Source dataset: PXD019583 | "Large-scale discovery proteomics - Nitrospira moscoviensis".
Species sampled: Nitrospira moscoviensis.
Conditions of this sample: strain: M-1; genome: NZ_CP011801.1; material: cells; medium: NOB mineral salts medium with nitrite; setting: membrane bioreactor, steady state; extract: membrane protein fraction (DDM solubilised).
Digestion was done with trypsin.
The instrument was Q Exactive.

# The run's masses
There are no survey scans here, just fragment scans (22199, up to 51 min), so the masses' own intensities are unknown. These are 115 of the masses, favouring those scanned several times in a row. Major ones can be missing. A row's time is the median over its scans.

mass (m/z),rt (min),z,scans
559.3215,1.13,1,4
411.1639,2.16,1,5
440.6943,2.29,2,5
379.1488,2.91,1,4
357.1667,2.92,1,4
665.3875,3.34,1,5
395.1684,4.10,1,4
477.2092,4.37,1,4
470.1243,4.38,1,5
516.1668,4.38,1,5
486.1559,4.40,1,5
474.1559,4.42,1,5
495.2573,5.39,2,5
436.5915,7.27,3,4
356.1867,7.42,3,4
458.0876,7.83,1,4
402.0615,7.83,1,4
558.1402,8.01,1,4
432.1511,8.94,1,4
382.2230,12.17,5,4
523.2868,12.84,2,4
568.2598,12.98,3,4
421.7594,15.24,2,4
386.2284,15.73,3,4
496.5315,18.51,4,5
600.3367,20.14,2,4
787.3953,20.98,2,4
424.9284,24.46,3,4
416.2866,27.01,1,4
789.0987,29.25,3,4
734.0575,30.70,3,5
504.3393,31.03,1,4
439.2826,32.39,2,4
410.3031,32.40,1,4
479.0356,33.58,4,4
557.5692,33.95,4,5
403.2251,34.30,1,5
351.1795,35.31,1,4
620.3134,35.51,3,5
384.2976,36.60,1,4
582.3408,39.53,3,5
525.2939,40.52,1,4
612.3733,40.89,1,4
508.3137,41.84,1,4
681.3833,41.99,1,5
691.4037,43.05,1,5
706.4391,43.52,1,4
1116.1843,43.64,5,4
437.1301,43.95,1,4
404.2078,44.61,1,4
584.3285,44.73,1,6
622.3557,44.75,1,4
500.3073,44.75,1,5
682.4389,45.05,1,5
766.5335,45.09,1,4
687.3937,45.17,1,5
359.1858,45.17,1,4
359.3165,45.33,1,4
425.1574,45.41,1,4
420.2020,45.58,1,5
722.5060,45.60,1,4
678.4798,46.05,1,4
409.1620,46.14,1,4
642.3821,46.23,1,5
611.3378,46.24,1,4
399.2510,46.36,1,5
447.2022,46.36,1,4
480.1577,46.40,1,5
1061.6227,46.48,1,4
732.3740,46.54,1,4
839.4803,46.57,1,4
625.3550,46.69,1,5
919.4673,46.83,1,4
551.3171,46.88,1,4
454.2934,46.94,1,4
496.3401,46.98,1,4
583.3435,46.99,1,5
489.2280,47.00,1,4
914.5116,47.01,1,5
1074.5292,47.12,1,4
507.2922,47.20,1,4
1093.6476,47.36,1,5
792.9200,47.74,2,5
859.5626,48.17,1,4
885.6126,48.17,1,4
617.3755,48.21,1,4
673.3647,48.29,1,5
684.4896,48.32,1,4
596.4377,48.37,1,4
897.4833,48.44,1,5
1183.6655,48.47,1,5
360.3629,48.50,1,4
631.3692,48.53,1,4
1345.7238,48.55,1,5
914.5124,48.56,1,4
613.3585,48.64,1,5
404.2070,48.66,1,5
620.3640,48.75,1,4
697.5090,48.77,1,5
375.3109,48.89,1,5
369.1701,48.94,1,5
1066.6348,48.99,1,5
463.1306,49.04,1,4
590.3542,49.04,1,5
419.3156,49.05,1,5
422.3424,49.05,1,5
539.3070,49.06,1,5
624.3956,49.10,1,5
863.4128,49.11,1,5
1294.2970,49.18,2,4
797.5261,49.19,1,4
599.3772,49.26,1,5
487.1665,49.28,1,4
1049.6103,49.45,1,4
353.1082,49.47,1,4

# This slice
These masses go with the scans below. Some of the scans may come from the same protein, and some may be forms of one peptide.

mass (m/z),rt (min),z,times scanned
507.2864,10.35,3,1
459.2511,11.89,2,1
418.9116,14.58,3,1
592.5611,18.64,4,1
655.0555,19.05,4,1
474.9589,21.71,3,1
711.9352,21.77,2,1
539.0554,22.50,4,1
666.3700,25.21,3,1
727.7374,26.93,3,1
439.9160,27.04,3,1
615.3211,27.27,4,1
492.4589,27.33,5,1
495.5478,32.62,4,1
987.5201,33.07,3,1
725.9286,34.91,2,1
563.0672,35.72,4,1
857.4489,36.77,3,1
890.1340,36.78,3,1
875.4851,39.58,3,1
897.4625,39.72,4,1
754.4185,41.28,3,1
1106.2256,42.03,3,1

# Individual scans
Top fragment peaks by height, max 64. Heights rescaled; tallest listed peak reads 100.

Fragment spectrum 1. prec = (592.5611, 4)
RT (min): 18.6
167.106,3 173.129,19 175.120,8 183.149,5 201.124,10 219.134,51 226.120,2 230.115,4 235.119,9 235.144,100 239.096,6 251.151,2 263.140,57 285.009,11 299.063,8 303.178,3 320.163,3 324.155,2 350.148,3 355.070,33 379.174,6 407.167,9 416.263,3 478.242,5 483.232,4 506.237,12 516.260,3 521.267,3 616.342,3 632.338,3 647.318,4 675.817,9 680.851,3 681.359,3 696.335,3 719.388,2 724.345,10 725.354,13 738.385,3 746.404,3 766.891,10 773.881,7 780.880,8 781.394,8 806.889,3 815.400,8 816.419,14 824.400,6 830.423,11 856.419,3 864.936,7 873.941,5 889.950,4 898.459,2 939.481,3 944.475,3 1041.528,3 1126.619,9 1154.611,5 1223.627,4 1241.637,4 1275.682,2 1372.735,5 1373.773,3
First choice: LSSTLATMLASGVQLLDAM[Oxidation]DVSK, weak, 50%; or LSSTLATM[Oxidation]LASGVQLLDAMDVSK, very weak, 10%
The doubt is over which residue is modified.
Fragment assignments (best match): {"173.129": "a2", "201.124": "b2", "680.851": "y13-H2O(2+)", "725.354": "y14(2+)", "830.423": "y8-CH4SO"}

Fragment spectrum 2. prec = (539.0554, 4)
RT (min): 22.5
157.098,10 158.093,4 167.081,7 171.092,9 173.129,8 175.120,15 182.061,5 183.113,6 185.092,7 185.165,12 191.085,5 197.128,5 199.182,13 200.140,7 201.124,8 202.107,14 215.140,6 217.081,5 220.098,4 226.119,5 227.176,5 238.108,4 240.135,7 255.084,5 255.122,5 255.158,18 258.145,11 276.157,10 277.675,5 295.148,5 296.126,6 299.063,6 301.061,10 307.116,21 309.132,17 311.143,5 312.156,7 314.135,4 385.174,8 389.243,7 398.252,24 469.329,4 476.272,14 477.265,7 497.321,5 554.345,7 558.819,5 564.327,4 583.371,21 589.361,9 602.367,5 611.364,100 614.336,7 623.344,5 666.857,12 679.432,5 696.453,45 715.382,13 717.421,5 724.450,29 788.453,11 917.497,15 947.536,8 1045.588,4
First choice: RLQVGGLPSEAKEAQISLEK, very strong, 99%
Fragment assignments: {"157.098": "internal-VG", "167.081": "internal-PS-H2O", "173.129": "internal-IS-CO", "183.113": "internal-IS-H2O", "185.092": "internal-PS", "200.140": "internal-AK", "201.124": "internal-IS", "217.081": "internal-SE", "258.145": "y2-H2O", "276.157": "y2", "277.675": "b5(2+)", "296.126": "internal-PSE-H2O", "314.135": "internal-PSE", "385.174": "internal-PSEA", "389.243": "y3", "398.252": "b3", "469.329": "a4", "476.272": "y4", "477.265": "y13(3+)", "497.321": "b4", "554.345": "b5", "558.819": "y10(2+)", "583.371": "a6", "589.361": "y5", "611.364": "b6", "614.336": "y11-H2O(2+)", "623.344": "y11(2+)", "666.857": "y12(2+)", "696.453": "a7", "715.382": "y13(2+)", "717.421": "y6", "724.450": "b7", "788.453": "y7", "917.497": "y8", "1045.588": "y9"}

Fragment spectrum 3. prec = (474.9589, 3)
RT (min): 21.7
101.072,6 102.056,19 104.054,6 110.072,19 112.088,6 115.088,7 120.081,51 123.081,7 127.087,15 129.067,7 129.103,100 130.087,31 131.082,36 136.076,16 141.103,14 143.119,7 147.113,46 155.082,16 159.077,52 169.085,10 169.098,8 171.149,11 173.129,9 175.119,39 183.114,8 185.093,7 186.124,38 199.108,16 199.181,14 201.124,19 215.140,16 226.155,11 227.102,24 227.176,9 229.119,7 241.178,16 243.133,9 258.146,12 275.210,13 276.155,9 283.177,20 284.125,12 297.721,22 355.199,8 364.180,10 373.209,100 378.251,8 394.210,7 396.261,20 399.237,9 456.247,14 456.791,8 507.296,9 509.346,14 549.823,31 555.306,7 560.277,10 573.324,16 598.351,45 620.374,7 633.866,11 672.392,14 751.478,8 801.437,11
First choice: PGKILLEVVTPEK, very strong, 99%
Fragment assignments: {"102.056": "immonium E", "127.087": "a2", "129.103": "y1-H2O", "130.087": "y1-NH3", "147.113": "y1", "155.082": "b2", "229.119": "y4-NH3(2+)", "258.146": "y2-H2O", "276.155": "y2", "283.177": "b3", "355.199": "y3-H2O", "373.209": "y3", "378.251": "b4-H2O", "396.261": "b4", "456.247": "y4-H2O", "509.346": "b5", "573.324": "y5", "672.392": "y6", "751.478": "b7", "801.437": "y7"}

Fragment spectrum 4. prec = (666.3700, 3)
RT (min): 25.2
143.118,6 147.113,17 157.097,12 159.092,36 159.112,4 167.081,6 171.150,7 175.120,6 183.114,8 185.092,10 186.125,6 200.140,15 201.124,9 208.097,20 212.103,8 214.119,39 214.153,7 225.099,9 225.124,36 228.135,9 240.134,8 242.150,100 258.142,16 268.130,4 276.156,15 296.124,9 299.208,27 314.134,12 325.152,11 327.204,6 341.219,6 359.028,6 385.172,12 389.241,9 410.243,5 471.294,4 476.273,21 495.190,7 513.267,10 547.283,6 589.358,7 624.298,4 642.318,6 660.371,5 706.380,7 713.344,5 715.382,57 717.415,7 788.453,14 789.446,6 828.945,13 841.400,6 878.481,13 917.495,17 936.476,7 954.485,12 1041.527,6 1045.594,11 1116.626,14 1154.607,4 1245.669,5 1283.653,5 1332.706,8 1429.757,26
Compared with scan 2, the neutral mass is about 156.10 Da lighter. The peaks in common include that scan's y3, y4, y5, y6, y7, y8, y9 and y13(2+). Moved by the same mass: that scan's b3 to 242.150 (b2 here), b4 to 341.219 (b3 here).
First choice: LQVGGLPSEAKEAQISLEK, very strong, 99%
Fragment assignments: {"147.113": "y1", "157.097": "internal-VG", "167.081": "internal-PS-H2O", "183.114": "internal-IS-H2O", "185.092": "internal-PS", "200.140": "internal-AK", "201.124": "internal-IS", "214.119": "internal-VGG", "214.153": "a2", "225.124": "b2-NH3", "228.135": "internal-QV", "242.150": "b2", "258.142": "y2-H2O", "276.156": "y2", "296.124": "internal-PSE-H2O", "314.134": "internal-PSE", "327.204": "internal-VGGL", "341.219": "b3", "385.172": "internal-PSEA", "389.241": "y3", "476.273": "y4", "513.267": "internal-PSEAK", "589.358": "y5", "660.371": "prec-H2O(3+)", "706.380": "y13-H2O(2+)", "715.382": "y13(2+)", "717.415": "y6", "788.453": "y7", "828.945": "y16(2+)", "878.481": "y17(2+)", "917.495": "y8", "1045.594": "y9", "1116.626": "y10", "1245.669": "y11", "1332.706": "y12", "1429.757": "y13"}

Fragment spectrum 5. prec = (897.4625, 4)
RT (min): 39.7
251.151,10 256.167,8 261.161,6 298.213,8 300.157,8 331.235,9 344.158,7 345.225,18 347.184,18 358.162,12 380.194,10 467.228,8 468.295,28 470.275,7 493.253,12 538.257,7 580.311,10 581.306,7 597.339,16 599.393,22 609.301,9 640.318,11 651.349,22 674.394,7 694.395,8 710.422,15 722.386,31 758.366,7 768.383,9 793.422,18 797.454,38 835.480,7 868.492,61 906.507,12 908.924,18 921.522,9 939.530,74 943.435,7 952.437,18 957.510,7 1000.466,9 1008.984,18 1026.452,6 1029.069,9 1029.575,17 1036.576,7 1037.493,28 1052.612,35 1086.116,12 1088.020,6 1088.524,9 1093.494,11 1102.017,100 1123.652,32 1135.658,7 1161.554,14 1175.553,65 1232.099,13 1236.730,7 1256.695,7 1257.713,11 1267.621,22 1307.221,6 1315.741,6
First choice: not identified

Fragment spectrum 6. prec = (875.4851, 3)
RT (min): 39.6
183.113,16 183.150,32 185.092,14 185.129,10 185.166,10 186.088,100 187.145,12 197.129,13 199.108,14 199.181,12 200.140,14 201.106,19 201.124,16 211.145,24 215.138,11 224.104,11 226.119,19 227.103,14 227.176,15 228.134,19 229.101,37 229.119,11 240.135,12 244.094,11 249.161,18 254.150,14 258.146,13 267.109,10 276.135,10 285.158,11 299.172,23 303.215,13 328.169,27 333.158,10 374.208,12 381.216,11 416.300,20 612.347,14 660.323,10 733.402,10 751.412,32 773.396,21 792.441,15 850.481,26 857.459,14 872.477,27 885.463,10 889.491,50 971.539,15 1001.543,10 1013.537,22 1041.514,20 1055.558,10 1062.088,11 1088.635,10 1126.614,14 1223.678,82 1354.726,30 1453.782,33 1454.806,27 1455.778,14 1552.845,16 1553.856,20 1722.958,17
First choice: ANLPMVFQGLVVMPLYVGYDLKR via the M+1 peak, very strong, 98%
Fragment assignments: {"186.088": "b2", "200.140": "y3-NH3(2+)", "299.172": "b3", "303.215": "y2", "328.169": "internal-PMV", "333.158": "internal-FQG", "374.208": "internal-PLY", "416.300": "y3", "612.347": "y10(2+)", "660.323": "internal-PMVFQG", "733.402": "y6-H2O", "751.412": "y6", "773.396": "b7", "850.481": "y7", "1013.537": "y8", "1126.614": "y9", "1223.678": "y10", "1354.726": "y11", "1453.782": "y12", "1552.845": "y13", "1553.856": "y13 M+1", "1722.958": "y15"}

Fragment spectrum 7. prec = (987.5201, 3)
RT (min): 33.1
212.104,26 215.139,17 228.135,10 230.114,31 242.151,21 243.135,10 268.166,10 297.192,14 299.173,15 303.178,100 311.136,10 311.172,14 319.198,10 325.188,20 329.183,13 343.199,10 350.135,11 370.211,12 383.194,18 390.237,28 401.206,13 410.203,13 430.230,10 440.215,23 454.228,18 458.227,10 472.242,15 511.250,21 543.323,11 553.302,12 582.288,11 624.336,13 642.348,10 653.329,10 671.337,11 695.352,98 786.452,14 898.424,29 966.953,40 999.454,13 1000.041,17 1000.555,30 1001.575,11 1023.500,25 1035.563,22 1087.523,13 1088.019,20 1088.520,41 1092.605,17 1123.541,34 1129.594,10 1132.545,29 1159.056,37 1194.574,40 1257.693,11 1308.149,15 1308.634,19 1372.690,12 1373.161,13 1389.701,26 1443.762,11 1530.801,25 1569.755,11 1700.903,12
First choice: no reliable match

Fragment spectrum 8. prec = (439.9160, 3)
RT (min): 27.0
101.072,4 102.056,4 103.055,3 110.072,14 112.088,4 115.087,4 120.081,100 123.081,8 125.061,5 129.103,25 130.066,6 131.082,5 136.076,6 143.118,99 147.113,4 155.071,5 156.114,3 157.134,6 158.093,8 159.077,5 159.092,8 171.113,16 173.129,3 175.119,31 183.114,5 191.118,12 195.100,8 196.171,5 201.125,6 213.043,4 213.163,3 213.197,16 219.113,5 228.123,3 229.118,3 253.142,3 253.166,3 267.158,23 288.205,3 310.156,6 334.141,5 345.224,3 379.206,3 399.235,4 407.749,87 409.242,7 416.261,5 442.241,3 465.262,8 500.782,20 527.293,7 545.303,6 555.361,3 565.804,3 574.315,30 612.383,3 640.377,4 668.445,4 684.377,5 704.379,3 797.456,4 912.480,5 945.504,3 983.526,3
First choice: GLFADIREQIR, very strong, 99%
Fragment assignments: {"101.072": "immonium Q", "102.056": "immonium E", "112.088": "immonium R-NH3", "120.081": "immonium F", "143.118": "a2", "158.093": "y1-NH3", "171.113": "b2", "175.119": "y1", "191.118": "internal-FA-CO", "201.125": "internal-DI-CO", "219.113": "internal-FA", "229.118": "internal-DI", "288.205": "y2", "334.141": "internal-FAD", "399.235": "y3-NH3", "407.749": "y6(2+)", "416.261": "y3", "465.262": "y7(2+)", "500.782": "y8(2+)", "527.293": "y4-H2O", "545.303": "y4", "565.804": "y9-NH3(2+)", "574.315": "y9(2+)", "684.377": "y5-NH3", "797.456": "y6-NH3", "983.526": "y8-NH3"}

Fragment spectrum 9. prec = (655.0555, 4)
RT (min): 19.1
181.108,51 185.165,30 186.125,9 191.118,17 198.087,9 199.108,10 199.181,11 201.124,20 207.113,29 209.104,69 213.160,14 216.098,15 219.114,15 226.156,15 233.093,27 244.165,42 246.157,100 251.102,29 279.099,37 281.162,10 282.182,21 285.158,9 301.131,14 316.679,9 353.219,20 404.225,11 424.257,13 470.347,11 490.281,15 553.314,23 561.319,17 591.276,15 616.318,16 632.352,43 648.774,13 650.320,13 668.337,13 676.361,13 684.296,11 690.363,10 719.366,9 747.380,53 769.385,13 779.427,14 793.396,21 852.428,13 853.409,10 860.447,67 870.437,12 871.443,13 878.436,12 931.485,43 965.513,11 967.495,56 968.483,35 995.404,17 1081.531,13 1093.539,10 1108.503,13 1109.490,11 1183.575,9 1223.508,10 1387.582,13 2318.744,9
First choice: YDITGGRYEESDYHAIGSGGKDAR, strong, 90%
Fragment assignments: {"198.087": "internal-TGG-H2O", "216.098": "internal-TGG", "246.157": "y2", "251.102": "a2", "279.099": "b2", "616.318": "y12(2+)", "690.363": "y7", "747.380": "y8", "860.447": "y9", "931.485": "y10"}

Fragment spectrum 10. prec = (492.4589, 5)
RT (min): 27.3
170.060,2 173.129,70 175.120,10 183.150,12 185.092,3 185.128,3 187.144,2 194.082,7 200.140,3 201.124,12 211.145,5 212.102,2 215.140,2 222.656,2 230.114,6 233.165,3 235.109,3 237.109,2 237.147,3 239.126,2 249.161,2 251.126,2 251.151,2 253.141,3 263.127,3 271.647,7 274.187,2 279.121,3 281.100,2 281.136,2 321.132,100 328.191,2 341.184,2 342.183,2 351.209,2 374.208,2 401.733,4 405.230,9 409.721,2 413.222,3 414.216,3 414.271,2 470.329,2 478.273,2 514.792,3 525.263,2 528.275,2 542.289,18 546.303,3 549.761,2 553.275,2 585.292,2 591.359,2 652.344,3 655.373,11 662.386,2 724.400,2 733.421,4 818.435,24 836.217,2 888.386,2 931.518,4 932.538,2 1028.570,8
First choice: SLSAALDTHGKDFSPIYIHMVR, strong, 90%
Fragment assignments: {"173.129": "a2", "175.120": "y1", "183.150": "internal-PI-CO", "185.092": "internal-SP", "185.128": "internal-AL", "201.124": "b2", "211.145": "internal-PI", "212.102": "internal-SAA-H2O", "230.114": "internal-SAA", "235.109": "internal-FS", "251.151": "internal-IH", "271.647": "y4(2+)", "274.187": "y2", "328.191": "y5(2+)", "341.184": "b4-H2O", "374.208": "internal-PIY", "405.230": "y3", "409.721": "y6(2+)", "414.216": "internal-YIH", "514.792": "y8(2+)", "525.263": "y4-NH3", "542.289": "y4", "655.373": "y5", "818.435": "y6", "931.518": "y7", "1028.570": "y8"}

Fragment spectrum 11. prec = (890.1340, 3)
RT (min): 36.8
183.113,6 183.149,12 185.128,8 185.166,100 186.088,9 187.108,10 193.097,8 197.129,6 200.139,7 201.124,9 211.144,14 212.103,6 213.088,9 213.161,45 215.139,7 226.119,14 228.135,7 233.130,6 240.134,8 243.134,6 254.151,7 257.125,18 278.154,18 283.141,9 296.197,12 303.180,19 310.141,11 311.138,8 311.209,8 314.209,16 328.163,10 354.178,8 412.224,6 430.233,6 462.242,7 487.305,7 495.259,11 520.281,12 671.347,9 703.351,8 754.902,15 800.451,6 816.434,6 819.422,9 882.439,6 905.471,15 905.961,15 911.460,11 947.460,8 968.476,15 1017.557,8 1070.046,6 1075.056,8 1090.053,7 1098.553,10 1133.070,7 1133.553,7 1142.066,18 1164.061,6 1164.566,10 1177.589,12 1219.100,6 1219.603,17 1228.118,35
First choice: LVTASGITDVSDGRIRDIYDELMK via the M+1 peak, strong, 90%
Fragment assignments: {"183.113": "internal-VT-H2O", "185.166": "a2", "187.108": "internal-VS", "197.129": "internal-IT-H2O", "201.124": "internal-VT", "213.161": "b2", "215.139": "internal-IT", "243.134": "internal-EL", "278.154": "y2", "296.197": "b3-H2O", "314.209": "b3", "520.281": "y4", "754.902": "y12(2+)", "905.471": "y15(2+)", "911.460": "y7", "1070.046": "y18(2+)", "1090.053": "y19-NH3(2+)", "1098.553": "y19(2+)", "1133.070": "y20-H2O(2+)", "1133.553": "y20-NH3(2+)", "1142.066": "y20(2+)", "1164.566": "y9-H2O", "1177.589": "y21(2+)", "1219.100": "y22-H2O(2+)", "1219.603": "y22-NH3(2+)", "1228.118": "y22(2+)"}

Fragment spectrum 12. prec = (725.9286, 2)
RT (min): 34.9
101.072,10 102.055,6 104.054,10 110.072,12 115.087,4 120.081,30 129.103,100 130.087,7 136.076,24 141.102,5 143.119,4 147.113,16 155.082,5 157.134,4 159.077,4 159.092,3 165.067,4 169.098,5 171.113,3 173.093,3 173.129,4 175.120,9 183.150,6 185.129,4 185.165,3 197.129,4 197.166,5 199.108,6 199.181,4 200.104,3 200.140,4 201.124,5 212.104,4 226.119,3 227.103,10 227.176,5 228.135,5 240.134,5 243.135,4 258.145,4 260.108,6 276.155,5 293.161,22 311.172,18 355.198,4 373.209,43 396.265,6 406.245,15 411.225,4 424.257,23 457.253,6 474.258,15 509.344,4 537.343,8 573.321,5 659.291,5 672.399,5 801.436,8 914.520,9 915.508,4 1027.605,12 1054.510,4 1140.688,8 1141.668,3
Relative to scan 3, the neutral mass is about 27.99 Da heavier. Shared peaks include scan 3's y1, y2, y3, y5, y6 and y7. Moved by the same mass: that scan's b3 to 311.172, b4 to 424.257, b5 to 537.343.
First choice: [Formyl]-PGKILLEVVTPEK, moderate, 70%; or PGK[Formyl]ILLEVVTPEK, very weak, 20%
The doubt is over which residue is modified.
Fragment assignments (best match): {"102.055": "immonium E", "129.103": "y1-H2O", "130.087": "y1-NH3", "147.113": "y1", "155.082": "a2", "165.067": "b2-H2O", "258.145": "y2-H2O", "276.155": "y2", "293.161": "b3-H2O", "311.172": "b3", "355.198": "y3-H2O", "373.209": "y3", "406.245": "b4-H2O", "424.257": "b4", "474.258": "y4", "509.344": "a5", "537.343": "b5", "573.321": "y5", "672.399": "y6", "801.436": "y7", "914.520": "y8", "1027.605": "y9", "1140.688": "y10"}

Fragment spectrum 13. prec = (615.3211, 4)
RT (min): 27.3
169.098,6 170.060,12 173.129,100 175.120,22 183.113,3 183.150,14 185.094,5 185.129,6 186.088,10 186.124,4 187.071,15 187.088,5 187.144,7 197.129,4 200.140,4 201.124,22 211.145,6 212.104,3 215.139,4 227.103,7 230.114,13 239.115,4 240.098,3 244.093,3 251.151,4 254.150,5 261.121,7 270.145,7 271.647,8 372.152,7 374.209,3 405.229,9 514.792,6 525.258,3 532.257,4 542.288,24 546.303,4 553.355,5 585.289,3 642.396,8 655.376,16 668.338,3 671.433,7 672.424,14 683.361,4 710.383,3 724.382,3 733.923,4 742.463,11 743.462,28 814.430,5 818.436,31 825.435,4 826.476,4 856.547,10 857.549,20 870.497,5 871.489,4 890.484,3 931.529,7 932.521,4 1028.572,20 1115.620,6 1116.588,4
The same neutral mass as scan 10, at another charge and at about the same time. Shared peaks include scan 10's y3, y4, y4(2+), y5, y6, y7, y8 and y8(2+).
First choice: SLSAALDTHGKDFSPIYIHMVR, strong, 90%
Fragment assignments: {"173.129": "a2", "175.120": "y1", "183.113": "b2-H2O", "183.150": "internal-PI-CO", "185.094": "internal-SP", "185.129": "internal-AL", "186.124": "internal-GK", "201.124": "b2", "211.145": "internal-PI", "212.104": "internal-SAA-H2O", "230.114": "internal-SAA", "239.115": "internal-TH", "251.151": "internal-IH", "270.145": "b3-H2O", "271.647": "y4(2+)", "374.209": "internal-PIY", "405.229": "y3", "514.792": "y8(2+)", "525.258": "y4-NH3", "542.288": "y4", "655.376": "y5", "724.382": "y19(3+)", "818.436": "y6", "931.529": "y7", "1028.572": "y8", "1115.620": "y9"}

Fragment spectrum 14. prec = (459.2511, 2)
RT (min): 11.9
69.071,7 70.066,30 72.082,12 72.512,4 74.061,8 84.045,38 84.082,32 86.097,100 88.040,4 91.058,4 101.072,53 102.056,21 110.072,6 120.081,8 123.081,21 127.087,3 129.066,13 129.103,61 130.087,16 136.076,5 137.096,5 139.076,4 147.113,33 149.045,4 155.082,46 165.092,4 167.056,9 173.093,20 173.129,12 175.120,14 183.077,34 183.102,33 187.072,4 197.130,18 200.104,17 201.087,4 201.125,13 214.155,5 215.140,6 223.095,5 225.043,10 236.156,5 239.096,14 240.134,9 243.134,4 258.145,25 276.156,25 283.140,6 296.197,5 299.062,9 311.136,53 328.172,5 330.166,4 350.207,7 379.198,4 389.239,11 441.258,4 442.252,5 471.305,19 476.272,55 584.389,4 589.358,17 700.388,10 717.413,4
Relative to scan 4, the neutral mass is about 1079.60 Da lighter. Shared peaks include scan 4's y1, y2, y3, y4, y5 and y6.
First choice: EAQISLEK, very strong, 99%
Fragment assignments: {"84.045": "immonium E-H2O", "84.082": "immonium K-NH3", "86.097": "immonium L/I", "101.072": "immonium Q", "102.056": "a1", "129.103": "y1-H2O", "130.087": "y1-NH3", "147.113": "y1", "173.093": "a2", "173.129": "internal-IS-CO", "183.077": "b2-H2O", "200.104": "internal-AQ", "201.087": "b2", "201.125": "internal-IS", "215.140": "internal-LE-CO", "243.134": "internal-LE", "258.145": "y2-H2O", "276.156": "y2", "311.136": "b3-H2O", "330.166": "internal-SLE", "350.207": "y6-H2O(2+)", "389.239": "y3", "476.272": "y4", "589.358": "y5", "700.388": "y6-NH3", "717.413": "y6"}

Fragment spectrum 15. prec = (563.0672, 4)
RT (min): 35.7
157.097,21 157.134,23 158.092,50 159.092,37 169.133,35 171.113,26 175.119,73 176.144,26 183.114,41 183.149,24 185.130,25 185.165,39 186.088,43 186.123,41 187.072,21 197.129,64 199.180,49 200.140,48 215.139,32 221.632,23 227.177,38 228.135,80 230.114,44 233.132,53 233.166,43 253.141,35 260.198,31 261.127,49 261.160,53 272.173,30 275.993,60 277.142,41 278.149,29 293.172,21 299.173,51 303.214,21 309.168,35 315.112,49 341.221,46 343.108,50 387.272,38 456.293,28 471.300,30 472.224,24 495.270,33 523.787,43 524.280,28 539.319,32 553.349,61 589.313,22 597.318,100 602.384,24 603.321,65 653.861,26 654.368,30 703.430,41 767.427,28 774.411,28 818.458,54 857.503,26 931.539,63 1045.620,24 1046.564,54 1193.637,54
First choice: M[Oxidation]LTQLLNLIFGSKNDREIK, very strong, 99%
Fragment assignments: {"197.129": "b2-CH4SO", "233.132": "a2", "260.198": "y2", "261.127": "b2", "341.221": "internal-LLN", "472.224": "b4-H2O", "495.270": "y8(2+)", "523.787": "y9(2+)", "539.319": "b5-CH4SO", "597.318": "y10(2+)", "603.321": "b5", "653.861": "y11(2+)", "654.368": "y11(2+) M+1", "767.427": "y13(2+)", "774.411": "y6", "1046.564": "y9", "1193.637": "y10"}

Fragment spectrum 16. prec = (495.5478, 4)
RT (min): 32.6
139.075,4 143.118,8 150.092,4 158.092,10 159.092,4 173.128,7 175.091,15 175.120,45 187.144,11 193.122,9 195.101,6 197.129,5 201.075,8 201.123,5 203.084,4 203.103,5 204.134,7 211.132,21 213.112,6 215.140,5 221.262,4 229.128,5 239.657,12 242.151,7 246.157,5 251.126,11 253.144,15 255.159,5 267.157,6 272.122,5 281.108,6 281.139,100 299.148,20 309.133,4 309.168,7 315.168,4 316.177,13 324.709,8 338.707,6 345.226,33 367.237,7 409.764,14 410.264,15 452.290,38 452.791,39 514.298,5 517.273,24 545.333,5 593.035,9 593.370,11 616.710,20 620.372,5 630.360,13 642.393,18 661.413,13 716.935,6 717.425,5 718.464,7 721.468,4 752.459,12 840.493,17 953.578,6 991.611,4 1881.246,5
First choice: MAADRLVLRLPLIGDVAR, very strong, 99%
Fragment assignments: {"158.092": "y1-NH3", "175.091": "a2", "175.120": "y1", "203.084": "b2", "229.128": "y2-NH3", "246.157": "y2", "272.122": "internal-GDV", "345.226": "y3", "517.273": "y5", "593.035": "y16(3+)", "593.370": "y16(3+) M+1", "616.710": "y17(3+)", "630.360": "y6", "661.413": "y12(2+)", "840.493": "y8", "953.578": "y9"}

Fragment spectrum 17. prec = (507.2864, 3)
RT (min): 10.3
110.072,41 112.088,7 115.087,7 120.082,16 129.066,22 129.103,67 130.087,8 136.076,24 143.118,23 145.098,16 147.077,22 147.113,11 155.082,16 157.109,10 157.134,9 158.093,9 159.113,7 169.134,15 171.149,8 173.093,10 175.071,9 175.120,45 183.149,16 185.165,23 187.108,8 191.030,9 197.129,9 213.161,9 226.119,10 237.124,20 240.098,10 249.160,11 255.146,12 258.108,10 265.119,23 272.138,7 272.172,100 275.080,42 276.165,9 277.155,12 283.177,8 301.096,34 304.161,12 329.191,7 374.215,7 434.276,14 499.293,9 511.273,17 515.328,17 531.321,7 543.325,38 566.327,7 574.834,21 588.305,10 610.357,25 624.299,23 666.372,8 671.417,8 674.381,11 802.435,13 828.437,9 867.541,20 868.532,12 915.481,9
First choice: ATQASVVLQHRGPR, very strong, 99%
Fragment assignments: {"110.072": "immonium H", "112.088": "immonium R-NH3", "145.098": "a2", "155.082": "b2-H2O", "157.109": "y1-H2O", "158.093": "y1-NH3", "173.093": "b2", "175.120": "y1", "255.146": "y2-NH3", "272.172": "y2", "329.191": "y3", "531.321": "y9(2+)", "566.327": "y10-NH3(2+)", "574.834": "y10(2+)", "610.357": "y11(2+)", "674.381": "y12(2+)"}

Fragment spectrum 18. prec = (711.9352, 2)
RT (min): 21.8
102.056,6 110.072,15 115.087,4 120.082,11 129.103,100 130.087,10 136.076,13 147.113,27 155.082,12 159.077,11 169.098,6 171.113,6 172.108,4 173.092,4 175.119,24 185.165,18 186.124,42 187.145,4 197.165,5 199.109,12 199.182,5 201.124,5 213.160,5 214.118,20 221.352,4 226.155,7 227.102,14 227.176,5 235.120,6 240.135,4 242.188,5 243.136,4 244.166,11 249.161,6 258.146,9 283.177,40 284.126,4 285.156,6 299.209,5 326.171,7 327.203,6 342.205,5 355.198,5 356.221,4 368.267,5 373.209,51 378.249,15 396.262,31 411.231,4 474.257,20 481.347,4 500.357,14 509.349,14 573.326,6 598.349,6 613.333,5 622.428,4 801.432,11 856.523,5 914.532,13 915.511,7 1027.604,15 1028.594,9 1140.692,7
Same neutral mass as scan 3, at another charge and at about the same time. The peaks in common include that scan's b2, b3, b4, b5, y1, y3, y5 and y7.
First choice: PGKILLEVVTPEK, very strong, 99%
Fragment assignments: {"102.056": "immonium E", "129.103": "y1-H2O", "130.087": "y1-NH3", "147.113": "y1", "155.082": "b2", "258.146": "y2-H2O", "283.177": "b3", "299.209": "internal-GKI", "342.205": "internal-LEV", "355.198": "y3-H2O", "356.221": "internal-LLE", "368.267": "a4", "373.209": "y3", "378.249": "b4-H2O", "396.262": "b4", "474.257": "y4", "481.347": "a5", "509.349": "b5", "573.326": "y5", "622.428": "b6", "801.432": "y7", "1027.604": "y9", "1140.692": "y10"}

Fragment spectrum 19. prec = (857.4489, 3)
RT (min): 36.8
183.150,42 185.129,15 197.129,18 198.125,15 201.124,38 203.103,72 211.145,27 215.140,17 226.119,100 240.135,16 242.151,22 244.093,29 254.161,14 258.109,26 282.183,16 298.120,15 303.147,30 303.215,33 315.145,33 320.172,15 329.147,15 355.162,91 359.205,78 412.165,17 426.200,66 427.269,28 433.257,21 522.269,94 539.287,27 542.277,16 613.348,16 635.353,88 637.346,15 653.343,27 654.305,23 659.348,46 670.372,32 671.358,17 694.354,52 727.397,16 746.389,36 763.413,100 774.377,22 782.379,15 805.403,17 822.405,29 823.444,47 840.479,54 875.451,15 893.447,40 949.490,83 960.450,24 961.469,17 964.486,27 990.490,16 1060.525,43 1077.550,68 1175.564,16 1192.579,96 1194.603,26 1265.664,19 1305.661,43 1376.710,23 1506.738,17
First choice: GLKQWNLPQEAIDQWQLYRPS, very strong, 99%
Fragment assignments: {"183.150": "internal-LP-CO", "185.129": "internal-AI", "198.125": "internal-PQ-CO", "203.103": "y2", "211.145": "internal-LP", "226.119": "internal-PQ", "242.151": "internal-QL", "244.093": "internal-DQ", "254.161": "internal-RP", "258.109": "internal-QE", "282.183": "b3-NH3", "315.145": "internal-QW", "320.172": "internal-YR", "329.147": "internal-QEA", "355.162": "internal-PQE", "359.205": "y3", "426.200": "internal-PQEA", "427.269": "b4", "433.257": "internal-LYR", "522.269": "y4", "539.287": "y8(2+)", "542.277": "internal-QWNL", "613.348": "b5", "635.353": "y5", "653.343": "y10(2+)", "727.397": "b6", "746.389": "y6-NH3", "763.413": "y6", "823.444": "b7-NH3", "840.479": "b7", "949.490": "y7", "1060.525": "y8-NH3", "1077.550": "y8", "1175.564": "y9-NH3", "1192.579": "y9", "1265.664": "b11", "1305.661": "y10", "1376.710": "y11"}

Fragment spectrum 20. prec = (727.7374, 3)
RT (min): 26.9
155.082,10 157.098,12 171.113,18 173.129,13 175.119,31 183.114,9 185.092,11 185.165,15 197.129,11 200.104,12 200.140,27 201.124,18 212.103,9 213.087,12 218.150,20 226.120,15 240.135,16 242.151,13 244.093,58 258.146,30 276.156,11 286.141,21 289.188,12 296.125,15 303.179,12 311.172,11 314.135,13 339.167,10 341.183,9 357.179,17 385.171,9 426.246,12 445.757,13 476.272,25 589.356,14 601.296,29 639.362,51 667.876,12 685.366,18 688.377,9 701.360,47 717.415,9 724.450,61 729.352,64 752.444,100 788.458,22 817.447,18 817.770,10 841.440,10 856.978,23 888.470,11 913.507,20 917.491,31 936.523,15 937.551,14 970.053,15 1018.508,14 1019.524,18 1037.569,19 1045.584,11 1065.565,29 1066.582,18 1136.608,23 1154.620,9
Relative to scan 2, the neutral mass is about 28.00 Da heavier. Shared peaks include scan 2's y2, y4, y5, y6, y7, y8 and y9. Shifted by that mass: that scan's b3 to 426.246, b6 to 639.362, b7 to 752.444.
First choice: [Formyl]-RLQVGGLPSEAKEAQISLEK, moderate, 70%
Fragment assignments: {"258.146": "y2-H2O", "276.156": "y2", "296.125": "internal-PSE-H2O", "311.172": "b6-H2O(2+)", "314.135": "internal-PSE", "385.171": "internal-PSEA", "426.246": "b3", "476.272": "y4", "589.356": "y5", "639.362": "b6", "688.377": "b13-H2O(2+)", "717.415": "y6", "724.450": "a7", "752.444": "b7", "788.458": "y7", "888.470": "b17-NH3(2+)", "917.491": "y8", "936.523": "b9", "1037.569": "a10", "1045.584": "y9", "1065.565": "b10", "1136.608": "b11"}

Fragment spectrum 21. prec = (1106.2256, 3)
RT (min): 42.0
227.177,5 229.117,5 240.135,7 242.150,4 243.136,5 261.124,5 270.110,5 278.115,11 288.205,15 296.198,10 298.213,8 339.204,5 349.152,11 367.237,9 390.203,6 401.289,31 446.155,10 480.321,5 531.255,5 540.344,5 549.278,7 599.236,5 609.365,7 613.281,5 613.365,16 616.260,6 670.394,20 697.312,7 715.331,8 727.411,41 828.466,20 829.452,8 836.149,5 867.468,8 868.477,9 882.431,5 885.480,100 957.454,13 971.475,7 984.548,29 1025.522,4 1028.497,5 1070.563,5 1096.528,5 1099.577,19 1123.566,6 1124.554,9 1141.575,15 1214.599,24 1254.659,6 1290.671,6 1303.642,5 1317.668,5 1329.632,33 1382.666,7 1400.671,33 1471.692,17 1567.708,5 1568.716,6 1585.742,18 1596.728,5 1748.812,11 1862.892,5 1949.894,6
First choice: GLSENDVLELALLSLYNAADDDVGTGGPDLIR via the M+1 peak, strong, 95%
Fragment assignments: {"227.177": "internal-LL", "229.117": "internal-DL", "240.135": "b3-H2O", "243.136": "internal-LE", "270.110": "internal-GPD", "278.115": "internal-YN", "288.205": "y2", "298.213": "internal-LAL", "349.152": "internal-YNA", "401.289": "y3", "446.155": "internal-SEND", "599.236": "b6-NH3", "613.365": "y5", "616.260": "b6", "670.394": "y6", "697.312": "b7-H2O", "715.331": "b7", "727.411": "y7", "828.466": "y8", "867.468": "y9-H2O", "868.477": "y9-H2O M+1", "885.480": "y9", "957.454": "b9", "984.548": "y10", "1099.577": "y11", "1123.566": "y22(2+)", "1124.554": "b11-NH3", "1141.575": "b11", "1214.599": "y12", "1254.659": "b12", "1329.632": "y13", "1382.666": "y14-H2O", "1400.671": "y14", "1471.692": "y15", "1568.716": "y16-NH3", "1585.742": "y16", "1748.812": "y17"}

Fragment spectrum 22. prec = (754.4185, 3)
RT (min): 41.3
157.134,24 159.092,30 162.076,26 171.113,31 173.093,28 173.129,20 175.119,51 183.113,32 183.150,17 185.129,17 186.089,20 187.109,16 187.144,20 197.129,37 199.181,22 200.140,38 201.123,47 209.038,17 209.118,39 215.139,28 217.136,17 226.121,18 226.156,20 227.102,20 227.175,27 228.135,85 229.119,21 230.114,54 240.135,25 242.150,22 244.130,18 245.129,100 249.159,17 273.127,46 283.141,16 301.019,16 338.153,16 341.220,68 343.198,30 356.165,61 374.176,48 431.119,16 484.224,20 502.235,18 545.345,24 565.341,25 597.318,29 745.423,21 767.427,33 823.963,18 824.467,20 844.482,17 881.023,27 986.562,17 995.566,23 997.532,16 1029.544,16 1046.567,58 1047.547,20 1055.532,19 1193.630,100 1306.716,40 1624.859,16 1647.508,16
Against scan 15, this peptide measures about 11.99 Da heavier. The peaks in common include that scan's y9, y10, y10(2+) and y13(2+). Shifted by that mass: that scan's b2 to 273.127.
First choice: [Formyl]-MLTQLLNLIFGSKNDREIK, strong, 85%
Fragment assignments: {"245.129": "a2", "273.127": "b2", "341.220": "internal-LLN", "343.198": "internal-LTQ", "356.165": "b3-H2O", "374.176": "b3", "484.224": "b4-H2O", "502.235": "b4", "545.345": "y4", "597.318": "y10(2+)", "767.427": "y13(2+)", "823.963": "y14(2+)", "824.467": "y14(2+) M+1", "986.562": "y17-NH3(2+)", "1029.544": "y9-NH3", "1046.567": "y9", "1193.630": "y10", "1306.716": "y11"}

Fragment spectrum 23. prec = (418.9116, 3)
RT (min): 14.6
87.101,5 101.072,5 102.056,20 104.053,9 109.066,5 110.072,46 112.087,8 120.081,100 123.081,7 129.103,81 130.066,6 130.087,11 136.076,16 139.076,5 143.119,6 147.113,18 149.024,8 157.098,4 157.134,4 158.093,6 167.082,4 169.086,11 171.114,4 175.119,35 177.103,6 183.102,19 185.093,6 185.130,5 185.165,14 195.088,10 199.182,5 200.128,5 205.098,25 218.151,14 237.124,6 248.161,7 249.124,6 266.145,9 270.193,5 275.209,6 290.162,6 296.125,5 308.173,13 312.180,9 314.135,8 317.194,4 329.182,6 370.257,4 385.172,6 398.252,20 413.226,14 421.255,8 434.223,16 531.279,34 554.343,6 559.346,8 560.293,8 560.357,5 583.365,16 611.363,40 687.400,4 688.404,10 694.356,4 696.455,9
Against scan 2, this peptide measures about 898.48 Da lighter. Shared peaks include scan 2's b3, b5 and b6. Moved by the same mass, divided by the ion's charge: that scan's y9 to 147.113 (y1 here), y13(2+) to 266.145 (y5(2+) here).
First choice: RLQVGGLPSEAK, very strong, 99%
Fragment assignments: {"101.072": "immonium Q", "102.056": "immonium E", "112.087": "immonium R-NH3", "129.103": "y1-H2O", "130.087": "y1-NH3", "147.113": "y1", "218.151": "y2", "266.145": "y5(2+)", "270.193": "b2", "296.125": "internal-PSE-H2O", "314.135": "internal-PSE", "329.182": "y3-H2O", "370.257": "a3", "385.172": "internal-PSEA", "398.252": "b3", "434.223": "y4", "531.279": "y5", "554.343": "b5", "583.365": "a6", "611.363": "b6"}
Looks chimeric with: HGLLSGEFTHR [z=3] - y1 175.119, b2 195.088, b3 308.173, y2 312.180, y3 413.226, b4 421.255, y4 560.293, b7 694.356

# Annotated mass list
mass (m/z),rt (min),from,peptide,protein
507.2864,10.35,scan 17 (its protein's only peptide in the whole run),ATQASVVLQHRGPR,histidine kinase (A0A0K2G7L0) (rests on one peptide)
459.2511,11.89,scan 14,EAQISLEK,atpC
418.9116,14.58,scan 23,RLQVGGLPSEAK,atpC
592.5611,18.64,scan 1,LSSTLATMLASGVQLLDAM[Oxidation]DVSK (uncertain),"gspF, if the peptide is right"
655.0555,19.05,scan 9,YDITGGRYEESDYHAIGSGGKDAR,prcB
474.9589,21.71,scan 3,PGKILLEVVTPEK,atpC
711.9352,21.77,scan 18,PGKILLEVVTPEK,atpC
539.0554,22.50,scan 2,RLQVGGLPSEAKEAQISLEK,atpC
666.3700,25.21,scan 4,LQVGGLPSEAKEAQISLEK,atpC
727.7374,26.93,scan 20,[Formyl]-RLQVGGLPSEAKEAQISLEK (uncertain),"atpC, if the peptide is right"
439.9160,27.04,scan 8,GLFADIREQIR,gspF
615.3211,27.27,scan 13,SLSAALDTHGKDFSPIYIHMVR,gspF
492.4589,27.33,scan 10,SLSAALDTHGKDFSPIYIHMVR,gspF
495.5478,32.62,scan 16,MAADRLVLRLPLIGDVAR,gspF
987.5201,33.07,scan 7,unlabelled,-
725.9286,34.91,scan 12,[Formyl]-PGKILLEVVTPEK (site uncertain),atpC
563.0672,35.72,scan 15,M[Oxidation]LTQLLNLIFGSKNDREIK,secA
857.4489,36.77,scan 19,GLKQWNLPQEAIDQWQLYRPS,Gamma-glutamylcyclotransferase (A0A0K2GB37)
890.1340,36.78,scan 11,LVTASGITDVSDGRIRDIYDELMK via the M+1 peak,prcB
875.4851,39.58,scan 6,ANLPMVFQGLVVMPLYVGYDLKR via the M+1 peak,prcB
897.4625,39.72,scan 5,unlabelled,-
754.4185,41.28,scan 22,[Formyl]-MLTQLLNLIFGSKNDREIK,secA
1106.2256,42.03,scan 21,GLSENDVLELALLSLYNAADDDVGTGGPDLIR via the M+1 peak,prcB

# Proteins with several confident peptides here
- Scans 2, 3, 4, 12, 14, 18 and 23: 5 peptides of ATP synthase epsilon chain (atpC, A0A0K2G708). These scans cover residues 2-14 and 104-123 of its 141 residues. Scan 20 may belong here too.
- Scans 6, 9, 11 and 21: 4 peptides of Proteasome subunit beta (prcB, A0A0K2GG69). These scans cover residues 143-165, 173-196, 206-237 and 245-268 of its 275 residues.
- Scans 8, 10, 13 and 16: 3 peptides of General secretion pathway protein F (gspF, A0A0K2GC48). These scans cover residues 108-118, 122-143 and 255-272 of its 410 residues. Scan 1 may belong here too.